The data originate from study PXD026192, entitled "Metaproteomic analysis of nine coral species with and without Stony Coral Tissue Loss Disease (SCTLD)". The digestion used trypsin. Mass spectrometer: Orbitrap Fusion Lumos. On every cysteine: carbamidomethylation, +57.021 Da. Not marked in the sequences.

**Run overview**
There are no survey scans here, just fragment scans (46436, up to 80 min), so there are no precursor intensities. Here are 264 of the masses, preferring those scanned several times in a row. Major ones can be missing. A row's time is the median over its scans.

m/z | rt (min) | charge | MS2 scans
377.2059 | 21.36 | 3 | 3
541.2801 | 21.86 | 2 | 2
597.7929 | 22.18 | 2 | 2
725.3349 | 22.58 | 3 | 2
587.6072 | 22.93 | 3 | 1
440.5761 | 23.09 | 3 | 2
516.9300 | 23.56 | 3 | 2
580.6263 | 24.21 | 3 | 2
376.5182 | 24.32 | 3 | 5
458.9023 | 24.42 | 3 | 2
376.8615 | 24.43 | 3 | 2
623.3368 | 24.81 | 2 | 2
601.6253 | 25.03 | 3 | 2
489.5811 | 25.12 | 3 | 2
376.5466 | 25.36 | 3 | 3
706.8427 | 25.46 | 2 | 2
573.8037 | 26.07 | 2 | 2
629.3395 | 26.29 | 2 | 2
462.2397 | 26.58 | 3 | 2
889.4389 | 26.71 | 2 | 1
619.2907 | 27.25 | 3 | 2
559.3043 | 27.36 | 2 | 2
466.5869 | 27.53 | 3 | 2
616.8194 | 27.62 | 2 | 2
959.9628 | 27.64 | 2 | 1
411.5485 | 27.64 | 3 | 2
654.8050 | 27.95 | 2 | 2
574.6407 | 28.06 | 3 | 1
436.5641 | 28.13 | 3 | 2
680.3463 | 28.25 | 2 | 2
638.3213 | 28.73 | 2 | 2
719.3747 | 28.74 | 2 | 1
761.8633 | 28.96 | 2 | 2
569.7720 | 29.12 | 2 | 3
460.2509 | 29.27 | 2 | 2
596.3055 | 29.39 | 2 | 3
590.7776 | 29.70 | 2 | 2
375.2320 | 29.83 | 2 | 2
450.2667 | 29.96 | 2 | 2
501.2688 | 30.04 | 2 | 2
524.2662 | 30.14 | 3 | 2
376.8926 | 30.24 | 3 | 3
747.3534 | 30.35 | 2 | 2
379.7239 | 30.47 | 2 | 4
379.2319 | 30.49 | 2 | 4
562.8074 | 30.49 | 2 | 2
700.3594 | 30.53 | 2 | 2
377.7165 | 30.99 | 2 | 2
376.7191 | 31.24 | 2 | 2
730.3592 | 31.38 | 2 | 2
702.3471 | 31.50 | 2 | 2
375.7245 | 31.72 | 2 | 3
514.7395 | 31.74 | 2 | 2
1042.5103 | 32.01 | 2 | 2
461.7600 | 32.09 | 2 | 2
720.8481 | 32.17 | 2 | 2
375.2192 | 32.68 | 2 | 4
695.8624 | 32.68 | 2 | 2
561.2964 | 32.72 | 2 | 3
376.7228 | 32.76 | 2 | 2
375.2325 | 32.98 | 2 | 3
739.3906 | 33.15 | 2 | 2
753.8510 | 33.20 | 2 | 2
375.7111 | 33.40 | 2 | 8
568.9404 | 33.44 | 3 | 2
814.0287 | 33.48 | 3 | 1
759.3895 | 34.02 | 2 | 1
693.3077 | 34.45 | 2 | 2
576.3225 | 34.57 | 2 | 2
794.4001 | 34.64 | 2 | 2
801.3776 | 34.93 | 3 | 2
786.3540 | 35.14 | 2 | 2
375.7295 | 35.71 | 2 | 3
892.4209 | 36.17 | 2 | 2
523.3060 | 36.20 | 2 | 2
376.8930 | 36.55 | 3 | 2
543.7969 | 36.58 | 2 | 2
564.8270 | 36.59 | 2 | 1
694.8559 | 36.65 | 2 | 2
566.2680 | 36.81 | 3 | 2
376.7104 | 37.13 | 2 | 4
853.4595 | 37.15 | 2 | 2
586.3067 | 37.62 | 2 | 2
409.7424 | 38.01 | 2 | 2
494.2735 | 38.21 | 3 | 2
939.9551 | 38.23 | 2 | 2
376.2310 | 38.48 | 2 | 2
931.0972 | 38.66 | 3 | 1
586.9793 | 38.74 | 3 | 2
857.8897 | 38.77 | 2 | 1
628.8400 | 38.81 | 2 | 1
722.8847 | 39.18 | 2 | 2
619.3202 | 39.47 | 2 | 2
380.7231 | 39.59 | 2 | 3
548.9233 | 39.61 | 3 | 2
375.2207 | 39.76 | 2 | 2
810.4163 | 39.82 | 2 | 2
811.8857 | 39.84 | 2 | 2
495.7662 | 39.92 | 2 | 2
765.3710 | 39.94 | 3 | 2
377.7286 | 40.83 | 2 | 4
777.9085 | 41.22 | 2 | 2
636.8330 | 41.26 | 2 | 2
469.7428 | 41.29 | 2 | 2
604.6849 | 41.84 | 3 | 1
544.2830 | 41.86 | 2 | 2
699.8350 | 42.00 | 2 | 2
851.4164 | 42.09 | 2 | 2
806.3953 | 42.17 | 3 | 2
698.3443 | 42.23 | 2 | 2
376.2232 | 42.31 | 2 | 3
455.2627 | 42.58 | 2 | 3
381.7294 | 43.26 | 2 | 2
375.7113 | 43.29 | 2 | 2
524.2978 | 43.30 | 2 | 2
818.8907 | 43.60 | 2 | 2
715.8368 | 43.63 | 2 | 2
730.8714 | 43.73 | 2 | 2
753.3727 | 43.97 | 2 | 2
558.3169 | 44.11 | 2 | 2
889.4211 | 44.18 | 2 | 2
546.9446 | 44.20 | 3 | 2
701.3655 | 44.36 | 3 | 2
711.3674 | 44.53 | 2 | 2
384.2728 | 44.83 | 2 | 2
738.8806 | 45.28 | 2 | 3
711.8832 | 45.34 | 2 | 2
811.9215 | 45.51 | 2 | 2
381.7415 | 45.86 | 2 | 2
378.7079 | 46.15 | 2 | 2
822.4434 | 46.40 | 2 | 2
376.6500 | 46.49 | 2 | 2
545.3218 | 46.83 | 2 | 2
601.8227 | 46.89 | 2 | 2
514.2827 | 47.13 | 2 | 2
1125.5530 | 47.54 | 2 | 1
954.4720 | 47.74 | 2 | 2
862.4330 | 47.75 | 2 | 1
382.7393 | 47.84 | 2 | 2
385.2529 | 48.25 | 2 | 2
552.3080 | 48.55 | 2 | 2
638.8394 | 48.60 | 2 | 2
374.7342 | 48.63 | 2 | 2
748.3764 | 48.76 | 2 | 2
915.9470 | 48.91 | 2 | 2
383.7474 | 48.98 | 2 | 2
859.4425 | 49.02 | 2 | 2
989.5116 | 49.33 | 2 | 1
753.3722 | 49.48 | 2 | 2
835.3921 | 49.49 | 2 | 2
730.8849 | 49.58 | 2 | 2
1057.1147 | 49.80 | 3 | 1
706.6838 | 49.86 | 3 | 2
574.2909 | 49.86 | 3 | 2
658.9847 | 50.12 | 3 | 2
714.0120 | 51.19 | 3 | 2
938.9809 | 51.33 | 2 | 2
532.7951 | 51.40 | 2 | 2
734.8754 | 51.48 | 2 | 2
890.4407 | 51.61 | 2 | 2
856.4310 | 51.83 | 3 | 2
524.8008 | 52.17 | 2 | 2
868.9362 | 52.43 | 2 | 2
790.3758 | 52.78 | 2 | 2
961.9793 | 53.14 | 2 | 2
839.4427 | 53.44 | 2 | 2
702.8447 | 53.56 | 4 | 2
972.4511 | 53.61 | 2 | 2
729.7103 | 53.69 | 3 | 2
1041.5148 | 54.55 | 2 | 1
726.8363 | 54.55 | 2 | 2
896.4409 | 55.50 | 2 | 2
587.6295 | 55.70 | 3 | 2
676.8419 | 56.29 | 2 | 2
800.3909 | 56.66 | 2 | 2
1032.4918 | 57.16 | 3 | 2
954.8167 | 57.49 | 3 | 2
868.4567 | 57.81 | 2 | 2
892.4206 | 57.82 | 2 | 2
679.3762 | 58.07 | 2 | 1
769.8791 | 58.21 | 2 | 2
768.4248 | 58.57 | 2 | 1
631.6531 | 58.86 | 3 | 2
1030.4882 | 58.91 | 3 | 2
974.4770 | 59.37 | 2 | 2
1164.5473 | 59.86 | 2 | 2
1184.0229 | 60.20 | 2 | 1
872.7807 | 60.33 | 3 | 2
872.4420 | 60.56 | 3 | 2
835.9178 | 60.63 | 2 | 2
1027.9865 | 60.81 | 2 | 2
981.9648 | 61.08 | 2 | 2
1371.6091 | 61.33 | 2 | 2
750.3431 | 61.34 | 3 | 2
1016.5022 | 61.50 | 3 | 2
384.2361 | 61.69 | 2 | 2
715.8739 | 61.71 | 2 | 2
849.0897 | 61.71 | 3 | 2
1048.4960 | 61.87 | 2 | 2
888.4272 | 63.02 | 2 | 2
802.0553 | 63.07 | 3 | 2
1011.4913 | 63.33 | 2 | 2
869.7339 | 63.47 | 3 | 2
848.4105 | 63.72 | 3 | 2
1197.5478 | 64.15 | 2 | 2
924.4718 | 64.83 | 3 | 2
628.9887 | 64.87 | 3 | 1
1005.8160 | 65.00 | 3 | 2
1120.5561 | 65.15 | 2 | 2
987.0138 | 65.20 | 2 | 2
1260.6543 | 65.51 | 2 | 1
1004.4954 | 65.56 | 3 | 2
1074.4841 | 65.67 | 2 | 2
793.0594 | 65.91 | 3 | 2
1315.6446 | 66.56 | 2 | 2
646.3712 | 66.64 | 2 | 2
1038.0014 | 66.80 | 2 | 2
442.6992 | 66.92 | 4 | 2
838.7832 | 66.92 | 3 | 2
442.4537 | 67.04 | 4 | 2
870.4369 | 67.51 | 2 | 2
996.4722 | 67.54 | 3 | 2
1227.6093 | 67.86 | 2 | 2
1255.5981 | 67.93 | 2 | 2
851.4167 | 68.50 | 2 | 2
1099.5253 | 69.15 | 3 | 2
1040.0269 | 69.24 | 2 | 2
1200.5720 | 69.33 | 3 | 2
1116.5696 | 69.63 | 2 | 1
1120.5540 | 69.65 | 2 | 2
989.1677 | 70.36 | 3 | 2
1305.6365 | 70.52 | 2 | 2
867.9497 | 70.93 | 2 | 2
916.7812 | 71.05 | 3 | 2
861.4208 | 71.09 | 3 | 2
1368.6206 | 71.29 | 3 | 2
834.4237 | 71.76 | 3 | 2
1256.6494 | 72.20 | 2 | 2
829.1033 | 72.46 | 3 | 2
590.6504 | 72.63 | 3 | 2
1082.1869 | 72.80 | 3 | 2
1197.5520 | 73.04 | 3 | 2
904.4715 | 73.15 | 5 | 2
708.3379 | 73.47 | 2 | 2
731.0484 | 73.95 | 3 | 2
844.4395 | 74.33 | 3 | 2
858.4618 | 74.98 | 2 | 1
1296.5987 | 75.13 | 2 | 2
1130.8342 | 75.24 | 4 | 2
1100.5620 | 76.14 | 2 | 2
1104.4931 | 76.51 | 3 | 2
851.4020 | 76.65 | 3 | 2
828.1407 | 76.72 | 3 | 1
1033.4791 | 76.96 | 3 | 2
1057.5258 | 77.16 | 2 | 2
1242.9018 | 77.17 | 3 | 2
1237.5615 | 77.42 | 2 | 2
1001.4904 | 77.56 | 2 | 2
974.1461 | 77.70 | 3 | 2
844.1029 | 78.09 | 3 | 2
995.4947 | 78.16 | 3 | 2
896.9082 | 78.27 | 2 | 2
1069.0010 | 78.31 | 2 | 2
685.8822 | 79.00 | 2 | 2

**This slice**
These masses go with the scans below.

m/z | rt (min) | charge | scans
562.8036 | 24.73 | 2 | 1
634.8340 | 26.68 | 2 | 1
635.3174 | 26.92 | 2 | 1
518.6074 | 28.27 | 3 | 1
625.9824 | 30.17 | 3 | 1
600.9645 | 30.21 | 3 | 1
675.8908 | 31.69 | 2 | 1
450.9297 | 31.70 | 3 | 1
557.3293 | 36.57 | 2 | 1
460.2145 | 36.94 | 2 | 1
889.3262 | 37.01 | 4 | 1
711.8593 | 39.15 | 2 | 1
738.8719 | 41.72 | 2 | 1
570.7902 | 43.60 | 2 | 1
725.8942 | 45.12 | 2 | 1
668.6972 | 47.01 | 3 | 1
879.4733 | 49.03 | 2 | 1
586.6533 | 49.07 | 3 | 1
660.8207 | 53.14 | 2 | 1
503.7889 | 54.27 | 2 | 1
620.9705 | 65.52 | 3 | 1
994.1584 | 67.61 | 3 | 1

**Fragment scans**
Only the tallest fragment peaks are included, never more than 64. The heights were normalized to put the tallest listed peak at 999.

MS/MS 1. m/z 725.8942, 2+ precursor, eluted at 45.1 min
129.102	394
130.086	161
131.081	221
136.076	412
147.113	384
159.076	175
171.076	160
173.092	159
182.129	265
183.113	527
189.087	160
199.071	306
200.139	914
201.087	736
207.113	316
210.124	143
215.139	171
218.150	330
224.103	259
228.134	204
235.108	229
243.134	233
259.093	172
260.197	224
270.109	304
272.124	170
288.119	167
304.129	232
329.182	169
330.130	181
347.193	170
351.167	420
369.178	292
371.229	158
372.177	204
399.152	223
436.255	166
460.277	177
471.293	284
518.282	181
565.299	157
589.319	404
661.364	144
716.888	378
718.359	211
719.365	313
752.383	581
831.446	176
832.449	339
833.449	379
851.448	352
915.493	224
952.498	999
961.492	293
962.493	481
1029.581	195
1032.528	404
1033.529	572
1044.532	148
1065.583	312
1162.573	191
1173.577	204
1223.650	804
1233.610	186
Sequence: QVGTITVYAEELK
Reliability: 99%
Peak labels:
ion	m/z
y(1)-H2O	129.102
y(1)-NH3	130.086
internal-GT-CO	131.081
immonium Y	136.076
y(1)	147.113
internal-GT	159.076
internal-AE-CO	173.092
a(2)	200.139
internal-AE	201.087
internal-YA-CO	207.113
b(2)-H2O	210.124
internal-TI	215.139
b(2)	228.134
internal-YA	235.108
internal-EL	243.134
internal-EE	259.093
y(2)	260.197
internal-AEE	330.130
b(4)-NH3	369.178
y(3)-H2O	371.229
internal-EEL	372.177
y(4)	518.282
y(5)	589.319
precursor-H2O 2+	716.888
y(6)	752.383
y(7)	851.448
b(9)-H2O	915.493
y(8)	952.498
b(10)-H2O	1044.532
y(9)	1065.583
b(11)-H2O	1173.577
y(11)	1223.650

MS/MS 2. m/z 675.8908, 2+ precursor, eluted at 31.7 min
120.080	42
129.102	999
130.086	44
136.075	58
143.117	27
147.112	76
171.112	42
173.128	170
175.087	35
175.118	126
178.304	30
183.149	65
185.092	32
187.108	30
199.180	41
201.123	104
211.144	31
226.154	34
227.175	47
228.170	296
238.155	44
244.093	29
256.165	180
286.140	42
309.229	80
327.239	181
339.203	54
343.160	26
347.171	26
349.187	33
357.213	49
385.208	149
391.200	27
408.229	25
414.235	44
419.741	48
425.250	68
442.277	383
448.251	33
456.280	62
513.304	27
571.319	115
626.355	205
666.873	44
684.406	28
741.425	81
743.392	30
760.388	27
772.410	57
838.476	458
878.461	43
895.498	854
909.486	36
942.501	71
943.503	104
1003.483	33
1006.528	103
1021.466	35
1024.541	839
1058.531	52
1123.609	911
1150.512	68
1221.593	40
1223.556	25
Sequence: VKVEGPGIEPGIR
Reliability: 99%
Peak labels:
ion	m/z
internal-GI-CO	143.117
internal-GI	171.112
y(1)	175.118
b(2)-NH3	211.144
b(2)	228.170
internal-VEG	286.140
b(3)-H2O	309.229
b(3)	327.239
internal-KVE-H2O	339.203
internal-KVE	357.213
internal-KVEG	414.235
y(8) 2+	419.741
y(4)-NH3	425.250
y(4)	442.277
y(9) 2+	448.251
b(4)	456.280
b(5)	513.304
y(5)	571.319
y(12) 2+	626.355
y(6)	684.406
y(7)	741.425
y(8)	838.476
y(9)	895.498
y(10)-H2O	1006.528
y(10)	1024.541
y(11)	1123.609

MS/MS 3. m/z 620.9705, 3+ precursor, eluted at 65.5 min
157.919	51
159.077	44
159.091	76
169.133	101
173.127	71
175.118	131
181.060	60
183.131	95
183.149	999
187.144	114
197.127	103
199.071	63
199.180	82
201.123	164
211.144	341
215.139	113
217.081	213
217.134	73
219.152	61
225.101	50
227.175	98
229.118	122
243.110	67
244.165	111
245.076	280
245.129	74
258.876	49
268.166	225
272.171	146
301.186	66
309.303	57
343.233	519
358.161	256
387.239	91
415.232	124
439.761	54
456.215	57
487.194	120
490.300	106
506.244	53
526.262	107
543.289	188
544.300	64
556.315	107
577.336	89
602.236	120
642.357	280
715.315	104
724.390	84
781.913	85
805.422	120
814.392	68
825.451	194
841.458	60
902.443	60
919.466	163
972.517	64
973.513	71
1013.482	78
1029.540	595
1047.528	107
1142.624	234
Sequence: DELEDLVQNYVQNGPK
Reliability: 99%
Peak labels:
ion	m/z
a(2)	217.081
y(2)	244.165
b(2)	245.076
y(3)	301.186
b(3)	358.161
y(4)	415.232
y(5)-NH3	526.262
y(5)	543.289
b(5)	602.236
y(6)	642.357
b(6)	715.315
y(7)	805.422
b(7)	814.392
y(8)-NH3	902.443
y(8)	919.466
y(9)	1047.528

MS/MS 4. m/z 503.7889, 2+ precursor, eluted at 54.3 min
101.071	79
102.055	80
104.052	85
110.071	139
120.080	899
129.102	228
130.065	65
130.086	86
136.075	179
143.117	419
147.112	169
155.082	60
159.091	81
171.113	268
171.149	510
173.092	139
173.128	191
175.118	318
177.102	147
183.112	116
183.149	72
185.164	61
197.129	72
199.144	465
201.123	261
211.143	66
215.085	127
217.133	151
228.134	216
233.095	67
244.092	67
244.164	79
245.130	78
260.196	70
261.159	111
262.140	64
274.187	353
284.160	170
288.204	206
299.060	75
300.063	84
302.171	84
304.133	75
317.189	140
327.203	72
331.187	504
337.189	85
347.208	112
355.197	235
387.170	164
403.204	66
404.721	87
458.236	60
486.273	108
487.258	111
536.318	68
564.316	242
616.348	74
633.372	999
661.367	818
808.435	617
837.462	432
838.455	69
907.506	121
Sequence: VVFPFELR
Reliability: 99%
Peak labels:
ion	m/z
immonium E	102.055
immonium F	120.080
a(2)	171.149
y(1)	175.118
b(2)	199.144
y(2)	288.204
y(5) 2+	331.187
y(6) 2+	404.721
internal-PFEL	487.258
y(4)	564.316
y(5)	661.367
y(6)	808.435
y(7)	907.506

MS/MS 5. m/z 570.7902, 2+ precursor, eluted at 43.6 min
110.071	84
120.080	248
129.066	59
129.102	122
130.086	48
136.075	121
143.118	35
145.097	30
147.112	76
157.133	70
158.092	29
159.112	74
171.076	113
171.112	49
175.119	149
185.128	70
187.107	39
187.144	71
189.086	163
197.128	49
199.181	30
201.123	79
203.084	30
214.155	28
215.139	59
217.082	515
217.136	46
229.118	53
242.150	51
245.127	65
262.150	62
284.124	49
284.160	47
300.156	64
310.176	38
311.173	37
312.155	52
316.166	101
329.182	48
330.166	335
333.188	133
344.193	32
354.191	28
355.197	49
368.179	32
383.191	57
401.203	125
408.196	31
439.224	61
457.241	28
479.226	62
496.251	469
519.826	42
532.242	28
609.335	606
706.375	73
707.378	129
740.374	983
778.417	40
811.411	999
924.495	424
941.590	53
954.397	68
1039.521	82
Sequence: TDLAMLYASR
Reliability: 99%
Peak labels:
ion	m/z
immonium Y	136.075
internal-LA-CO	157.133
y(1)-NH3	158.092
y(1)	175.119
internal-LA	185.128
a(2)	189.086
internal-DL-CO	201.123
internal-AM	203.084
b(2)	217.082
internal-DL	229.118
y(2)-NH3	245.127
y(2)	262.150
internal-DLA	300.156
b(3)-H2O	312.155
internal-LAM	316.166
b(3)	330.166
y(3)	333.188
b(4)-H2O	383.191
b(4)	401.203
internal-MLY	408.196
y(4)-NH3	479.226
y(4)	496.251
b(5)	532.242
y(5)	609.335
y(6)	740.374
y(7)	811.411
y(8)	924.495
y(9)	1039.521

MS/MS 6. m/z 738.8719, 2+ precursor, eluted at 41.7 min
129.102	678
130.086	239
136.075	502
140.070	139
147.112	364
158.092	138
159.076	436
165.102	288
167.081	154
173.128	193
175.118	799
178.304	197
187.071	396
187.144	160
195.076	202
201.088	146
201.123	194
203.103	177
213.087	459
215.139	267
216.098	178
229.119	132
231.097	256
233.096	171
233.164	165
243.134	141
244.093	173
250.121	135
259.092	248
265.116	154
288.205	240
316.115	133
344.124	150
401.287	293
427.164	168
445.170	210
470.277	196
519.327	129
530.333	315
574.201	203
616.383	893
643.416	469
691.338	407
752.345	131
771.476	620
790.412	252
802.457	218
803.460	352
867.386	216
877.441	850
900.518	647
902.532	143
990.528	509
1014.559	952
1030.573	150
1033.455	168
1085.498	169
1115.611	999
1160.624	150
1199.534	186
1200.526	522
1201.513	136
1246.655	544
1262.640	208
Sequence: ETMTNEQLEIIR
Reliability: 99%
Peak labels:
ion	m/z
y(1)-NH3	158.092
y(1)	175.118
a(2)	203.103
b(2)-H2O	213.087
b(2)	231.097
y(2)	288.205
b(3)-H2O	344.124
y(3)	401.287
b(4)-H2O	445.170
y(4)	530.333
y(5)	643.416
y(6)	771.476
y(7)	900.518
y(8)	1014.559
y(9)	1115.611
y(10)	1246.655
Likely also present: DAEEEVWPPFKK (2+), giving y(1) 147.112, b(2) 187.071, b(3) 316.115, y(4) 519.327, b(5) 574.201, y(5) 616.383, y(8) 1030.573, b(10) 1200.526

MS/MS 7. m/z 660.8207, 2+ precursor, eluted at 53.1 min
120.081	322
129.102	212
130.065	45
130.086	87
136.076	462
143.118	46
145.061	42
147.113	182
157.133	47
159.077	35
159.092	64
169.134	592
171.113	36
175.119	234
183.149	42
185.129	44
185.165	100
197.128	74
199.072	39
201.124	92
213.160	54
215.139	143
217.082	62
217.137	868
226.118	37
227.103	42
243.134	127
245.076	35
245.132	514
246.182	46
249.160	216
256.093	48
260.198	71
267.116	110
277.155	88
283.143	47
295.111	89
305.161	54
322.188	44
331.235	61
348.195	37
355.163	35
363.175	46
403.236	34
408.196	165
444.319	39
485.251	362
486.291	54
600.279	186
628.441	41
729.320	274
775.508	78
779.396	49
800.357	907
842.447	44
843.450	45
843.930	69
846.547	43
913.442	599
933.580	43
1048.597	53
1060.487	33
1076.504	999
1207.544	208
Sequence: IMYLAEDYFR
Reliability: 99%
Peak labels:
ion	m/z
immonium F	120.081
immonium Y	136.076
internal-LA-CO	157.133
y(1)	175.119
internal-LA	185.129
internal-ED-CO	217.082
a(2)	217.137
internal-ED	245.076
b(2)	245.132
internal-YL-CO	249.160
internal-MY-CO	267.116
internal-YL	277.155
internal-MY	295.111
y(2)-NH3	305.161
y(2)	322.188
internal-YLA	348.195
b(3)	408.196
y(3)	485.251
y(4)	600.279
y(5)	729.320
y(6)	800.357
y(7)	913.442
y(8)	1076.504
y(9)	1207.544

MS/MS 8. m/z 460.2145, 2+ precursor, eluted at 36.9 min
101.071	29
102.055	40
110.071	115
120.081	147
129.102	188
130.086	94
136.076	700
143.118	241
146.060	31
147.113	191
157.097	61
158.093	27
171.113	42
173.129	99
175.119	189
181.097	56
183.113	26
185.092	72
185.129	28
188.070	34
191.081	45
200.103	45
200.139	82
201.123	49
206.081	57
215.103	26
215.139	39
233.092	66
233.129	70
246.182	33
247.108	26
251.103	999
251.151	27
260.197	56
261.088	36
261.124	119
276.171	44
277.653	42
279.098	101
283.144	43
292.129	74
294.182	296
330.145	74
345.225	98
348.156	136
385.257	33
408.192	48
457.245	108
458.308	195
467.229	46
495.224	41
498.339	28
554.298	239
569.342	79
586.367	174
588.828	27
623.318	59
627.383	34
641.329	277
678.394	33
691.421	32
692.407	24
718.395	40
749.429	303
Sequence: DYSPYFK
Reliability: 90%
Peak labels:
ion	m/z
immonium F	120.081
y(1)-H2O	129.102
y(1)-NH3	130.086
immonium Y	136.076
y(1)	147.113
internal-SP-CO	157.097
internal-SP	185.092
internal-PY-CO	233.129
a(2)	251.103
b(2)-H2O	261.088
internal-PY	261.124
y(2)-H2O	276.171
y(4) 2+	277.653
b(2)	279.098
y(2)	294.182
internal-YSP-H2O	330.145
internal-YSP	348.156
internal-PYF	408.192
y(3)	457.245
internal-SPYF	495.224
y(4)	554.298
y(5)-H2O	623.318
y(5)	641.329

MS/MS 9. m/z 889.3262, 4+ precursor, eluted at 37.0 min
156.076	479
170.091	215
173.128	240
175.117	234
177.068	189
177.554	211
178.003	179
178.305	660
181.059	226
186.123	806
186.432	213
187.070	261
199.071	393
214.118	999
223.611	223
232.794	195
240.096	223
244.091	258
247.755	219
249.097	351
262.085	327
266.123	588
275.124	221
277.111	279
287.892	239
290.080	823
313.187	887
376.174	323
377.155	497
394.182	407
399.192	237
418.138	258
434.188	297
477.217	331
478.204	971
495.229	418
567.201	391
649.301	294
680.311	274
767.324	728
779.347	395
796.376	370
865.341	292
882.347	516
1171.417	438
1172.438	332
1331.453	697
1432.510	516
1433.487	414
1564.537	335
Sequence: unassigned

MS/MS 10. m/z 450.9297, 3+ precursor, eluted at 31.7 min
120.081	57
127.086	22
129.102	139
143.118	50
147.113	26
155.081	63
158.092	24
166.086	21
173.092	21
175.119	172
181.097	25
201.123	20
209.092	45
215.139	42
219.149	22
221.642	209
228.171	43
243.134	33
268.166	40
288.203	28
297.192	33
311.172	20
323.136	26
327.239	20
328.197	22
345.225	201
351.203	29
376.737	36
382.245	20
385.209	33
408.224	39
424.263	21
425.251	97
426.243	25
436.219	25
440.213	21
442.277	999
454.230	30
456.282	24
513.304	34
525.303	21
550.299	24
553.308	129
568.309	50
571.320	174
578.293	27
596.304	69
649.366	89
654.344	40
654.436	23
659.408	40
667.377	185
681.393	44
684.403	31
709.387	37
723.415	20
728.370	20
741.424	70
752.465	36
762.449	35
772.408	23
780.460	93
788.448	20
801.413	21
The same neutral mass as scan 2, in a different charge state and at about the same time. Recurring here: scan 2's b(3), b(4), b(5), y(1), y(4), y(5), y(6) and y(7).
Sequence: VKVEGPGIEPGIR
Reliability: 98%
Peak labels:
ion	m/z
internal-GP-CO	127.086
internal-GP	155.081
y(1)-NH3	158.092
y(1)	175.119
internal-IE-CO	215.139
y(4) 2+	221.642
b(2)	228.171
internal-IE	243.134
internal-PGI	268.166
y(2)	288.203
b(3)	327.239
y(3)-NH3	328.197
y(3)	345.225
y(4)-NH3	425.251
y(4)	442.277
b(4)	456.282
b(5)	513.304
y(5)-H2O	553.308
y(5)	571.320
b(7)-H2O	649.366
b(7)	667.377
y(6)	684.403
y(7)-H2O	723.415
y(7)	741.424
a(8)	752.465
b(8)-H2O	762.449
b(8)	780.460

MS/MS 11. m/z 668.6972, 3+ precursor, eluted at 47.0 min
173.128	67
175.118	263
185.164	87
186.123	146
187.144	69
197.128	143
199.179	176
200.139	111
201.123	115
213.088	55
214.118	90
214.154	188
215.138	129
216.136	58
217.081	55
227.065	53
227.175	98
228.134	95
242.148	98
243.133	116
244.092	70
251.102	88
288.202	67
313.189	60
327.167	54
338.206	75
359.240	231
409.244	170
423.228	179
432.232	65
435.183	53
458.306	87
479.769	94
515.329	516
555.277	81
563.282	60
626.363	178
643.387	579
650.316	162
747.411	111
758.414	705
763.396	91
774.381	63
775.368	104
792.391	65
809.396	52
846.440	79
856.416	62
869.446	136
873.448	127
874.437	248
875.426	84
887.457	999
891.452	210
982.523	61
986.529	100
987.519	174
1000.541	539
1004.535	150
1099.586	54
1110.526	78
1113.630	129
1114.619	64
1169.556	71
Sequence: QISKDYGVLLEDQGVALR
Reliability: 99%
Peak labels:
ion	m/z
internal-IS-CO	173.128
y(1)	175.118
internal-LL-CO	199.179
internal-IS	201.123
a(2)	214.154
internal-LE-CO	215.138
internal-SK	216.136
internal-LL	227.175
internal-GVA	228.134
b(2)	242.148
internal-LE	243.133
internal-DQ	244.092
y(2)	288.202
y(3)	359.240
internal-DYGV	435.183
y(4)	458.306
y(5)	515.329
b(5)-NH3	555.277
y(6)-NH3	626.363
y(6)	643.387
y(7)	758.414
b(7)-H2O	774.381
b(7)-NH3	775.368
b(7)	792.391
y(8)-H2O	869.446
b(8)-H2O	873.448
b(8)-NH3	874.437
y(8)	887.457
b(8)	891.452
y(9)-H2O	982.523
b(9)-H2O	986.529
b(9)-NH3	987.519
y(9)	1000.541
b(9)	1004.535
y(10)	1113.630

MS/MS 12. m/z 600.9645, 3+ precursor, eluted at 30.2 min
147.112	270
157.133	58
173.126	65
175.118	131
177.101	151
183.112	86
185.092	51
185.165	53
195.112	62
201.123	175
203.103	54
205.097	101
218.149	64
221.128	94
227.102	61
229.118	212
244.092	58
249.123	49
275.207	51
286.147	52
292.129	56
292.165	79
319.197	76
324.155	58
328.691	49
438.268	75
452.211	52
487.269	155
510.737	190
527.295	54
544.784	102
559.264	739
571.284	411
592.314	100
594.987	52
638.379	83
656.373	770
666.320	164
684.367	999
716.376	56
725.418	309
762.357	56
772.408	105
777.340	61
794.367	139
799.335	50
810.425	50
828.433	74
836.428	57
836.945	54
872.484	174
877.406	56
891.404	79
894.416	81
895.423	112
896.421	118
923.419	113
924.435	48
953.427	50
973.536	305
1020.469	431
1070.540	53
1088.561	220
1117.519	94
Sequence: EREVGIPPEQSMETAK
Reliability: 99%
Peak labels:
ion	m/z
y(1)	147.112
internal-PP	195.112
y(2)-NH3	201.123
y(2)	218.149
internal-PE	227.102
internal-EV	229.118
b(4)-NH3 2+	249.123
b(2)	286.147
y(3)	319.197
internal-PPE	324.155
internal-PPEQ	452.211
y(9) 2+	510.737
y(10) 2+	559.264
b(5)	571.284
a(6)	656.373
y(6)	666.320
b(6)	684.367
y(7)-NH3	777.340
y(7)	794.367
y(15) 2+	836.428
y(8)	923.419
y(9)	1020.469
y(10)	1117.519

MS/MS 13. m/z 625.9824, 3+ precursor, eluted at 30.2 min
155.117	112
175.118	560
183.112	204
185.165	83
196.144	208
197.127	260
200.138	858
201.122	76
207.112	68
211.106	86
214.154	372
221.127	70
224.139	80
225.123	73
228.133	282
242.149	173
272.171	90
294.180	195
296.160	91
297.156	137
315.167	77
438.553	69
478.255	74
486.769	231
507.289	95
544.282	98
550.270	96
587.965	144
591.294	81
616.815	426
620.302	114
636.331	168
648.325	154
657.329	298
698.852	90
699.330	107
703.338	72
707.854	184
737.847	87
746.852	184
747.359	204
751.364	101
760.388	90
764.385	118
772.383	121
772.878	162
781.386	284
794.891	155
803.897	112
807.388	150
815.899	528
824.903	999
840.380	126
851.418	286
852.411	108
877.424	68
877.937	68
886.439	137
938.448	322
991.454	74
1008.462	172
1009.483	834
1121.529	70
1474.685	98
Sequence: NLSFTPEDREENIRR
Reliability: 98%
Peak labels:
ion	m/z
y(1)	175.118
internal-LS-H2O	183.112
a(2)	200.138
internal-LS	201.122
b(2)-NH3	211.106
b(2)	228.133
b(3)-H2O	297.156
b(3)	315.167
y(7)-NH3 2+	478.255
y(7) 2+	486.769
y(8) 2+	544.282
y(13) 3+	550.270
y(14) 3+	587.965
precursor-NH3 3+	620.302
y(10)-H2O 2+	648.325
y(10) 2+	657.329
y(11)-H2O 2+	698.852
y(11) 2+	707.854
y(12)-H2O 2+	772.383
y(12)-NH3 2+	772.878
y(12) 2+	781.386
y(13)-H2O 2+	815.899
y(13) 2+	824.903
b(14) 2+	851.418

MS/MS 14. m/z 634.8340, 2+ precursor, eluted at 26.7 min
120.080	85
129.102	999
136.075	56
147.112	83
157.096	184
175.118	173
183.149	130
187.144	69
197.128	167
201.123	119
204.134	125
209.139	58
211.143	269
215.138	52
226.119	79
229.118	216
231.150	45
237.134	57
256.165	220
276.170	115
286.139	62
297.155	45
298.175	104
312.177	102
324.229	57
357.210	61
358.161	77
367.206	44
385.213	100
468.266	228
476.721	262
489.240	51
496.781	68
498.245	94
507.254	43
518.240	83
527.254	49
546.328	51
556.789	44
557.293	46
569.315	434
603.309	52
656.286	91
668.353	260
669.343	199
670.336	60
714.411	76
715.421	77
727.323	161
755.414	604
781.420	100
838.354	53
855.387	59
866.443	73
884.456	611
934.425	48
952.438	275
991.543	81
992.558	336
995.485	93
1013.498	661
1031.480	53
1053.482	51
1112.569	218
Sequence: GVVEESVTGVHR
Reliability: 99%
Peak labels:
ion	m/z
a(2)	129.102
b(2)	157.096
y(1)	175.118
internal-VT	201.123
internal-VH-CO	209.139
internal-VE	229.118
internal-VH	237.134
b(3)	256.165
y(2)	312.177
internal-VTGV	357.210
internal-VEE	358.161
y(4)	468.266
y(9)-H2O 2+	498.245
y(9) 2+	507.254
y(10) 2+	556.789
y(10) 2+ isotope	557.293
y(5)	569.315
y(7)	755.414
y(8)-H2O	866.443
y(8)	884.456
y(9)-H2O	995.485
y(9)	1013.498
y(10)	1112.569

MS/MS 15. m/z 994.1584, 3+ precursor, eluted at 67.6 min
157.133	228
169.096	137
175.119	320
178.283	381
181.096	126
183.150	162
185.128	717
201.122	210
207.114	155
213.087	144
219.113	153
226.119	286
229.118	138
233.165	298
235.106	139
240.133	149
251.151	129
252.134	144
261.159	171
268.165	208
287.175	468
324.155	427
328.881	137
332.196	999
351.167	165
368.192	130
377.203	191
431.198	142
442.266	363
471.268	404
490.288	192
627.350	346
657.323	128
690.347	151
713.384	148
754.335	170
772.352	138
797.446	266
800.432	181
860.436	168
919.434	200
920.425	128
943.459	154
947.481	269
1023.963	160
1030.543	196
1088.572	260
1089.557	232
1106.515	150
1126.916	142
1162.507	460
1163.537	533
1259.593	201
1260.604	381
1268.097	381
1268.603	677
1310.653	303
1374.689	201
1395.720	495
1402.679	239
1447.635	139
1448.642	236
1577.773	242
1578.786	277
Sequence: LAFLPPEPTYSFQDLGDGSFGLHLTEK via the M+1 peak
Reliability: 65%
Lower-ranked matches: LAFLPPEPTYSFQ[Deamidated]DLGDGSFGLHLTEK, probability 25%
A deamidated peptide is hard to tell from a heavier isotope of the unmodified one.
Peak labels under the best match:
ion	m/z
a(2)	157.133
b(2)	185.128
internal-PPE	324.155
b(3)	332.196
y(3)	377.203
y(4)	490.288
y(5)	627.350
y(7)	797.446
y(10)	1088.572
y(20) 2+	1106.515
y(23)-NH3 2+	1259.593
y(12)	1260.604
y(23) 2+	1268.097
y(23) 2+ isotope	1268.603

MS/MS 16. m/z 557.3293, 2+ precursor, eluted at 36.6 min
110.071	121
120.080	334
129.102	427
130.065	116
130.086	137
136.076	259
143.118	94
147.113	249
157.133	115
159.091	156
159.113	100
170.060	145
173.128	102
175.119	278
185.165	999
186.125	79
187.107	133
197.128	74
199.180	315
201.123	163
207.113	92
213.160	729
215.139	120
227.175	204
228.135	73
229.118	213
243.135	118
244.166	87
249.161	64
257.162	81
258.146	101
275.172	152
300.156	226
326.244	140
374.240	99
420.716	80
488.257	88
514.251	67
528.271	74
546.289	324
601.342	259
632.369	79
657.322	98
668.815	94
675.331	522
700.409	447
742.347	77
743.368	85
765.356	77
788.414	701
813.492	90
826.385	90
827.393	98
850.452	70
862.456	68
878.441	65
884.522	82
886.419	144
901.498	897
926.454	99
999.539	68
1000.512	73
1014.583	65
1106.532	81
Sequence: VIILEGDVQK
Reliability: 99%
Peak labels:
ion	m/z
y(1)-H2O	129.102
y(1)-NH3	130.086
y(1)	147.113
a(2)	185.165
internal-II-CO	199.180
b(2)	213.160
internal-LE-CO	215.139
internal-II	227.175
internal-VQ	228.135
internal-LE	243.135
y(2)-H2O	257.162
y(2)-NH3	258.146
y(2)	275.172
internal-LEG	300.156
b(3)	326.244
y(3)	374.240
y(5)	546.289
y(6)-H2O	657.322
y(6)	675.331
y(7)	788.414
y(8)	901.498
y(9)	1014.583

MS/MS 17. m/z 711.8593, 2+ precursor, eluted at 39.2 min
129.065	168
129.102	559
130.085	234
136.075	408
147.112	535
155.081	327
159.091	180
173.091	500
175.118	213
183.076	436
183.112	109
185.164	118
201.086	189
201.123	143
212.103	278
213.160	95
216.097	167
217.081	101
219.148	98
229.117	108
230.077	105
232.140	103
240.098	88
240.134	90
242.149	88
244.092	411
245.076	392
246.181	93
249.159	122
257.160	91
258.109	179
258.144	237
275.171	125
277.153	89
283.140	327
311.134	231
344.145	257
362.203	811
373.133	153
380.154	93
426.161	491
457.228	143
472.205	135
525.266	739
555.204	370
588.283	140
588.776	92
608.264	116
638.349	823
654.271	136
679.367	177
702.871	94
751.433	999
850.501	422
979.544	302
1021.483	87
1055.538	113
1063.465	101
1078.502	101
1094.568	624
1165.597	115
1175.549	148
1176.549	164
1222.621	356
Sequence: EAGADEVILYSQK
Reliability: 99%
Peak labels:
ion	m/z
internal-AG	129.065
y(1)-H2O	129.102
y(1)-NH3	130.085
immonium Y	136.075
y(1)	147.112
a(2)	173.091
b(2)-H2O	183.076
internal-VI-CO	185.164
b(2)	201.086
internal-EV-CO	201.123
internal-VI	213.160
internal-SQ	216.097
internal-DE-CO	217.081
internal-EV	229.117
b(3)-H2O	240.098
internal-GAD	244.092
internal-DE	245.076
internal-LY-CO	249.159
y(2)-H2O	257.160
b(3)	258.109
y(2)-NH3	258.144
y(2)	275.171
internal-LY	277.153
b(4)-H2O	311.134
internal-DEV	344.145
y(3)	362.203
internal-GADE	373.133
b(5)-H2O	426.161
internal-DEVI	457.228
y(4)	525.266
b(6)-H2O	555.204
y(5)	638.349
b(7)-H2O	654.271
y(6)	751.433
y(7)	850.501
y(8)	979.544
y(9)	1094.568
y(10)	1165.597
y(11)	1222.621

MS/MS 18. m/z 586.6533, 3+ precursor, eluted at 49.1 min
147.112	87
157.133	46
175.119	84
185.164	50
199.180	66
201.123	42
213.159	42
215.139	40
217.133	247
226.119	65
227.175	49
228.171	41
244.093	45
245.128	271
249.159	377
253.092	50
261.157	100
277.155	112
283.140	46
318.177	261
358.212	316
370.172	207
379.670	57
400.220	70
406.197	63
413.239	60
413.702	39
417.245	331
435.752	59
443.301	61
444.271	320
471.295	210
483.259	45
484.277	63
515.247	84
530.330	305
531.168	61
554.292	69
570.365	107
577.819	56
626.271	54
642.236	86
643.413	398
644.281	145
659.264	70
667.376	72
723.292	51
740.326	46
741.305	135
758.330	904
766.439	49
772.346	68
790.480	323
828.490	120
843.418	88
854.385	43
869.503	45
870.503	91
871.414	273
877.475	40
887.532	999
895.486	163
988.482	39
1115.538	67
Sequence: VKGDDENIPFLLVGNK
Reliability: 99%
Peak labels:
ion	m/z
y(1)	147.112
internal-LV-CO	185.164
internal-LL-CO	199.180
internal-LV	213.159
internal-PF-CO	217.133
internal-LL	227.175
b(2)	228.171
internal-EN	244.093
internal-PF	245.128
y(2)	261.157
y(3)	318.177
internal-IPF	358.212
b(7) 2+	379.670
b(4)	400.220
y(4)	417.245
y(8)-NH3 2+	435.752
y(8) 2+	444.271
internal-IPFL	471.295
b(5)	515.247
y(5)	530.330
internal-PFLLV	570.365
b(6)-H2O	626.271
y(6)	643.413
b(6)	644.281
b(7)-H2O	740.326
b(7)-NH3	741.305
b(7)	758.330
y(7)	790.480
a(8)	843.418
b(8)-NH3	854.385
y(8)-NH3	870.503
b(8)	871.414
y(8)	887.532
b(10)	1115.538

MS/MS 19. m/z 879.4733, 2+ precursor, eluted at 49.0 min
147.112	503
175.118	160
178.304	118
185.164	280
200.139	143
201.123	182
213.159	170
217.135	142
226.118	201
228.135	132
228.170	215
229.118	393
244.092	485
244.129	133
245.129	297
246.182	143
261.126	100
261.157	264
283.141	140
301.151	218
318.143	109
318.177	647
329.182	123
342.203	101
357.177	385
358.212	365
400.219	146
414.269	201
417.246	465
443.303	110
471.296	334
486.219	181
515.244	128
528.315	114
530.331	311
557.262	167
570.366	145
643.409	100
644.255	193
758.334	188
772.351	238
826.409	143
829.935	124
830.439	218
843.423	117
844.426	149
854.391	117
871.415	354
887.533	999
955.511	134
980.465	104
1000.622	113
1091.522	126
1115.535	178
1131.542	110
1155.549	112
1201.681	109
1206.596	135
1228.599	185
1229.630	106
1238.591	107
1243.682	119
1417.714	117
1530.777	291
Same neutral mass as scan 18, at another charge and at about the same time. Shared peaks include that scan's b(10), y(1), y(2), y(3), y(4), y(5), y(6) and y(8).
Sequence: VKGDDENIPFLLVGNK
Reliability: 99%
Peak labels:
ion	m/z
y(1)	147.112
internal-LV-CO	185.164
internal-NI-CO	200.139
internal-LV	213.159
internal-PF-CO	217.135
internal-NI	228.135
b(2)	228.170
internal-EN	244.092
y(2)-NH3	244.129
internal-PF	245.129
y(2)	261.157
y(3)-NH3	301.151
y(3)	318.177
internal-ENI	357.177
internal-IPF	358.212
b(4)	400.219
y(4)	417.246
internal-IPFL	471.296
b(5)	515.244
y(5)	530.331
internal-PFLLV	570.366
y(6)	643.409
b(7)	758.334
y(15) 2+	829.935
y(15) 2+ isotope	830.439
a(8)	843.423
b(8)-NH3	854.391
b(8)	871.415
y(8)	887.533
y(9)	1000.622
b(10)	1115.535
y(14)	1530.777

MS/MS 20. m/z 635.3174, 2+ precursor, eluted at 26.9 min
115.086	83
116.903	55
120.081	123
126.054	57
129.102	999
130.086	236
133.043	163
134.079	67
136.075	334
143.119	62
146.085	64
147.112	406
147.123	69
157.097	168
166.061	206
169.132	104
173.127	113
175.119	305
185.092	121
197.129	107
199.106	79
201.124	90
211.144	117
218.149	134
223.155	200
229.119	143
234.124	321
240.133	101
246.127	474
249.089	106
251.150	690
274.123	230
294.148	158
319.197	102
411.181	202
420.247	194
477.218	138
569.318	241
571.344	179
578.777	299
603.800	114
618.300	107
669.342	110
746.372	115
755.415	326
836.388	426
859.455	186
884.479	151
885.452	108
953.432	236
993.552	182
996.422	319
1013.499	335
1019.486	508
Sequence: LHCLYYTTAK
Reliability: 99%
Peak labels:
ion	m/z
y(1)-H2O	129.102
y(1)-NH3	130.086
immonium C(cam)	133.043
immonium Y	136.075
y(1)	147.112
y(2)-NH3	201.124
y(2)	218.149
a(2)	223.155
b(2)	251.150
y(3)	319.197
b(3)	411.181
y(4)	420.247
y(9) 2+	578.777
y(6)	746.372
y(7)	859.455
y(8)	1019.486

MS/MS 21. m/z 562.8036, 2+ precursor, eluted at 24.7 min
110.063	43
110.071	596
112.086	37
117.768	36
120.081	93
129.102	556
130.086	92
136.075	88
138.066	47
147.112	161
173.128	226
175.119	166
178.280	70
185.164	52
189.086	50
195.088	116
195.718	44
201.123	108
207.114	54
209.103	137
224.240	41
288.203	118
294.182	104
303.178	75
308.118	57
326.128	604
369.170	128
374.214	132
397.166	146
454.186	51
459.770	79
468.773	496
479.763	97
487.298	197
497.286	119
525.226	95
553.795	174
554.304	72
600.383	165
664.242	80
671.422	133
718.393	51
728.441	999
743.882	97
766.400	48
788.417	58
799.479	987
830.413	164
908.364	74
Sequence: MGHAGAIIAAGR
Reliability: 99%
Peak labels:
ion	m/z
immonium H	110.071
immonium R-NH3	112.086
y(1)	175.119
internal-GH	195.088
internal-HA	209.103
y(3)	303.178
b(3)-H2O	308.118
b(3)	326.128
a(4)	369.170
y(4)	374.214
b(4)	397.166
b(5)	454.186
y(10) 2+	468.773
y(5)	487.298
y(11) 2+	497.286
b(6)	525.226
precursor-H2O 2+	553.795
y(6)	600.383
y(7)	671.422
y(8)	728.441
y(9)	799.479

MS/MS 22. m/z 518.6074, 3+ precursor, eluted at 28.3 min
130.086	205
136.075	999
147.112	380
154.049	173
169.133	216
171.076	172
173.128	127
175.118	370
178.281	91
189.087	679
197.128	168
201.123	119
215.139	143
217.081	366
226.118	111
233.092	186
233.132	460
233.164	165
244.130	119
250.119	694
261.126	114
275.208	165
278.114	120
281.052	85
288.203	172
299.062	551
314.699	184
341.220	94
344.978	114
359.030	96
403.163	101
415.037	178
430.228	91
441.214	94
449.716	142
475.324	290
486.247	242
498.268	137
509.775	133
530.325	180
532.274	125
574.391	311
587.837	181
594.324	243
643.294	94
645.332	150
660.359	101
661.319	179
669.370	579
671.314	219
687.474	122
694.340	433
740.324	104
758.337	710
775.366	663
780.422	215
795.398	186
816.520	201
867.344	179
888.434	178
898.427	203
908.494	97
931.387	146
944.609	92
Sequence: SDYDEKEIVSLKK
Reliability: 95%
Peak labels:
ion	m/z
y(1)-NH3	130.086
immonium Y	136.075
y(1)	147.112
y(2)	275.208
y(4)	475.324
y(5)	574.391
y(6)	687.474
y(7)	816.520
b(7)	867.344
y(8)	944.609

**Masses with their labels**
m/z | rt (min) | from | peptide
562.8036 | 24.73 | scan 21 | MGHAGAIIAAGR
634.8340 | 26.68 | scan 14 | GVVEESVTGVHR
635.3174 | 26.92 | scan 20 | LHCLYYTTAK
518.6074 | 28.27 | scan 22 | SDYDEKEIVSLKK
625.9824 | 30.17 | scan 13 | NLSFTPEDREENIRR
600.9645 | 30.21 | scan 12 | EREVGIPPEQSMETAK
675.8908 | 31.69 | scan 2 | VKVEGPGIEPGIR
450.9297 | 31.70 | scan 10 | VKVEGPGIEPGIR
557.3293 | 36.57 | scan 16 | VIILEGDVQK
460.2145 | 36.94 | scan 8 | DYSPYFK
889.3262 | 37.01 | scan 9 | unlabelled
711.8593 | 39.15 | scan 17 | EAGADEVILYSQK
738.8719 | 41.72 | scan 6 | ETMTNEQLEIIR
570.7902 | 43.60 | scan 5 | TDLAMLYASR
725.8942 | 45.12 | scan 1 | QVGTITVYAEELK
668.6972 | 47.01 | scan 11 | QISKDYGVLLEDQGVALR
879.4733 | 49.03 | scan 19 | VKGDDENIPFLLVGNK
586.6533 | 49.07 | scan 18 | VKGDDENIPFLLVGNK
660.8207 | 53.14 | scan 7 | IMYLAEDYFR
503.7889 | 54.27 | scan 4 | VVFPFELR
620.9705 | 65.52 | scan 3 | DELEDLVQNYVQNGPK
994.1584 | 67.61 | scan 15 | LAFLPPEPTYSFQDLGDGSFGLHLTEK via the M+1 peak (uncertain)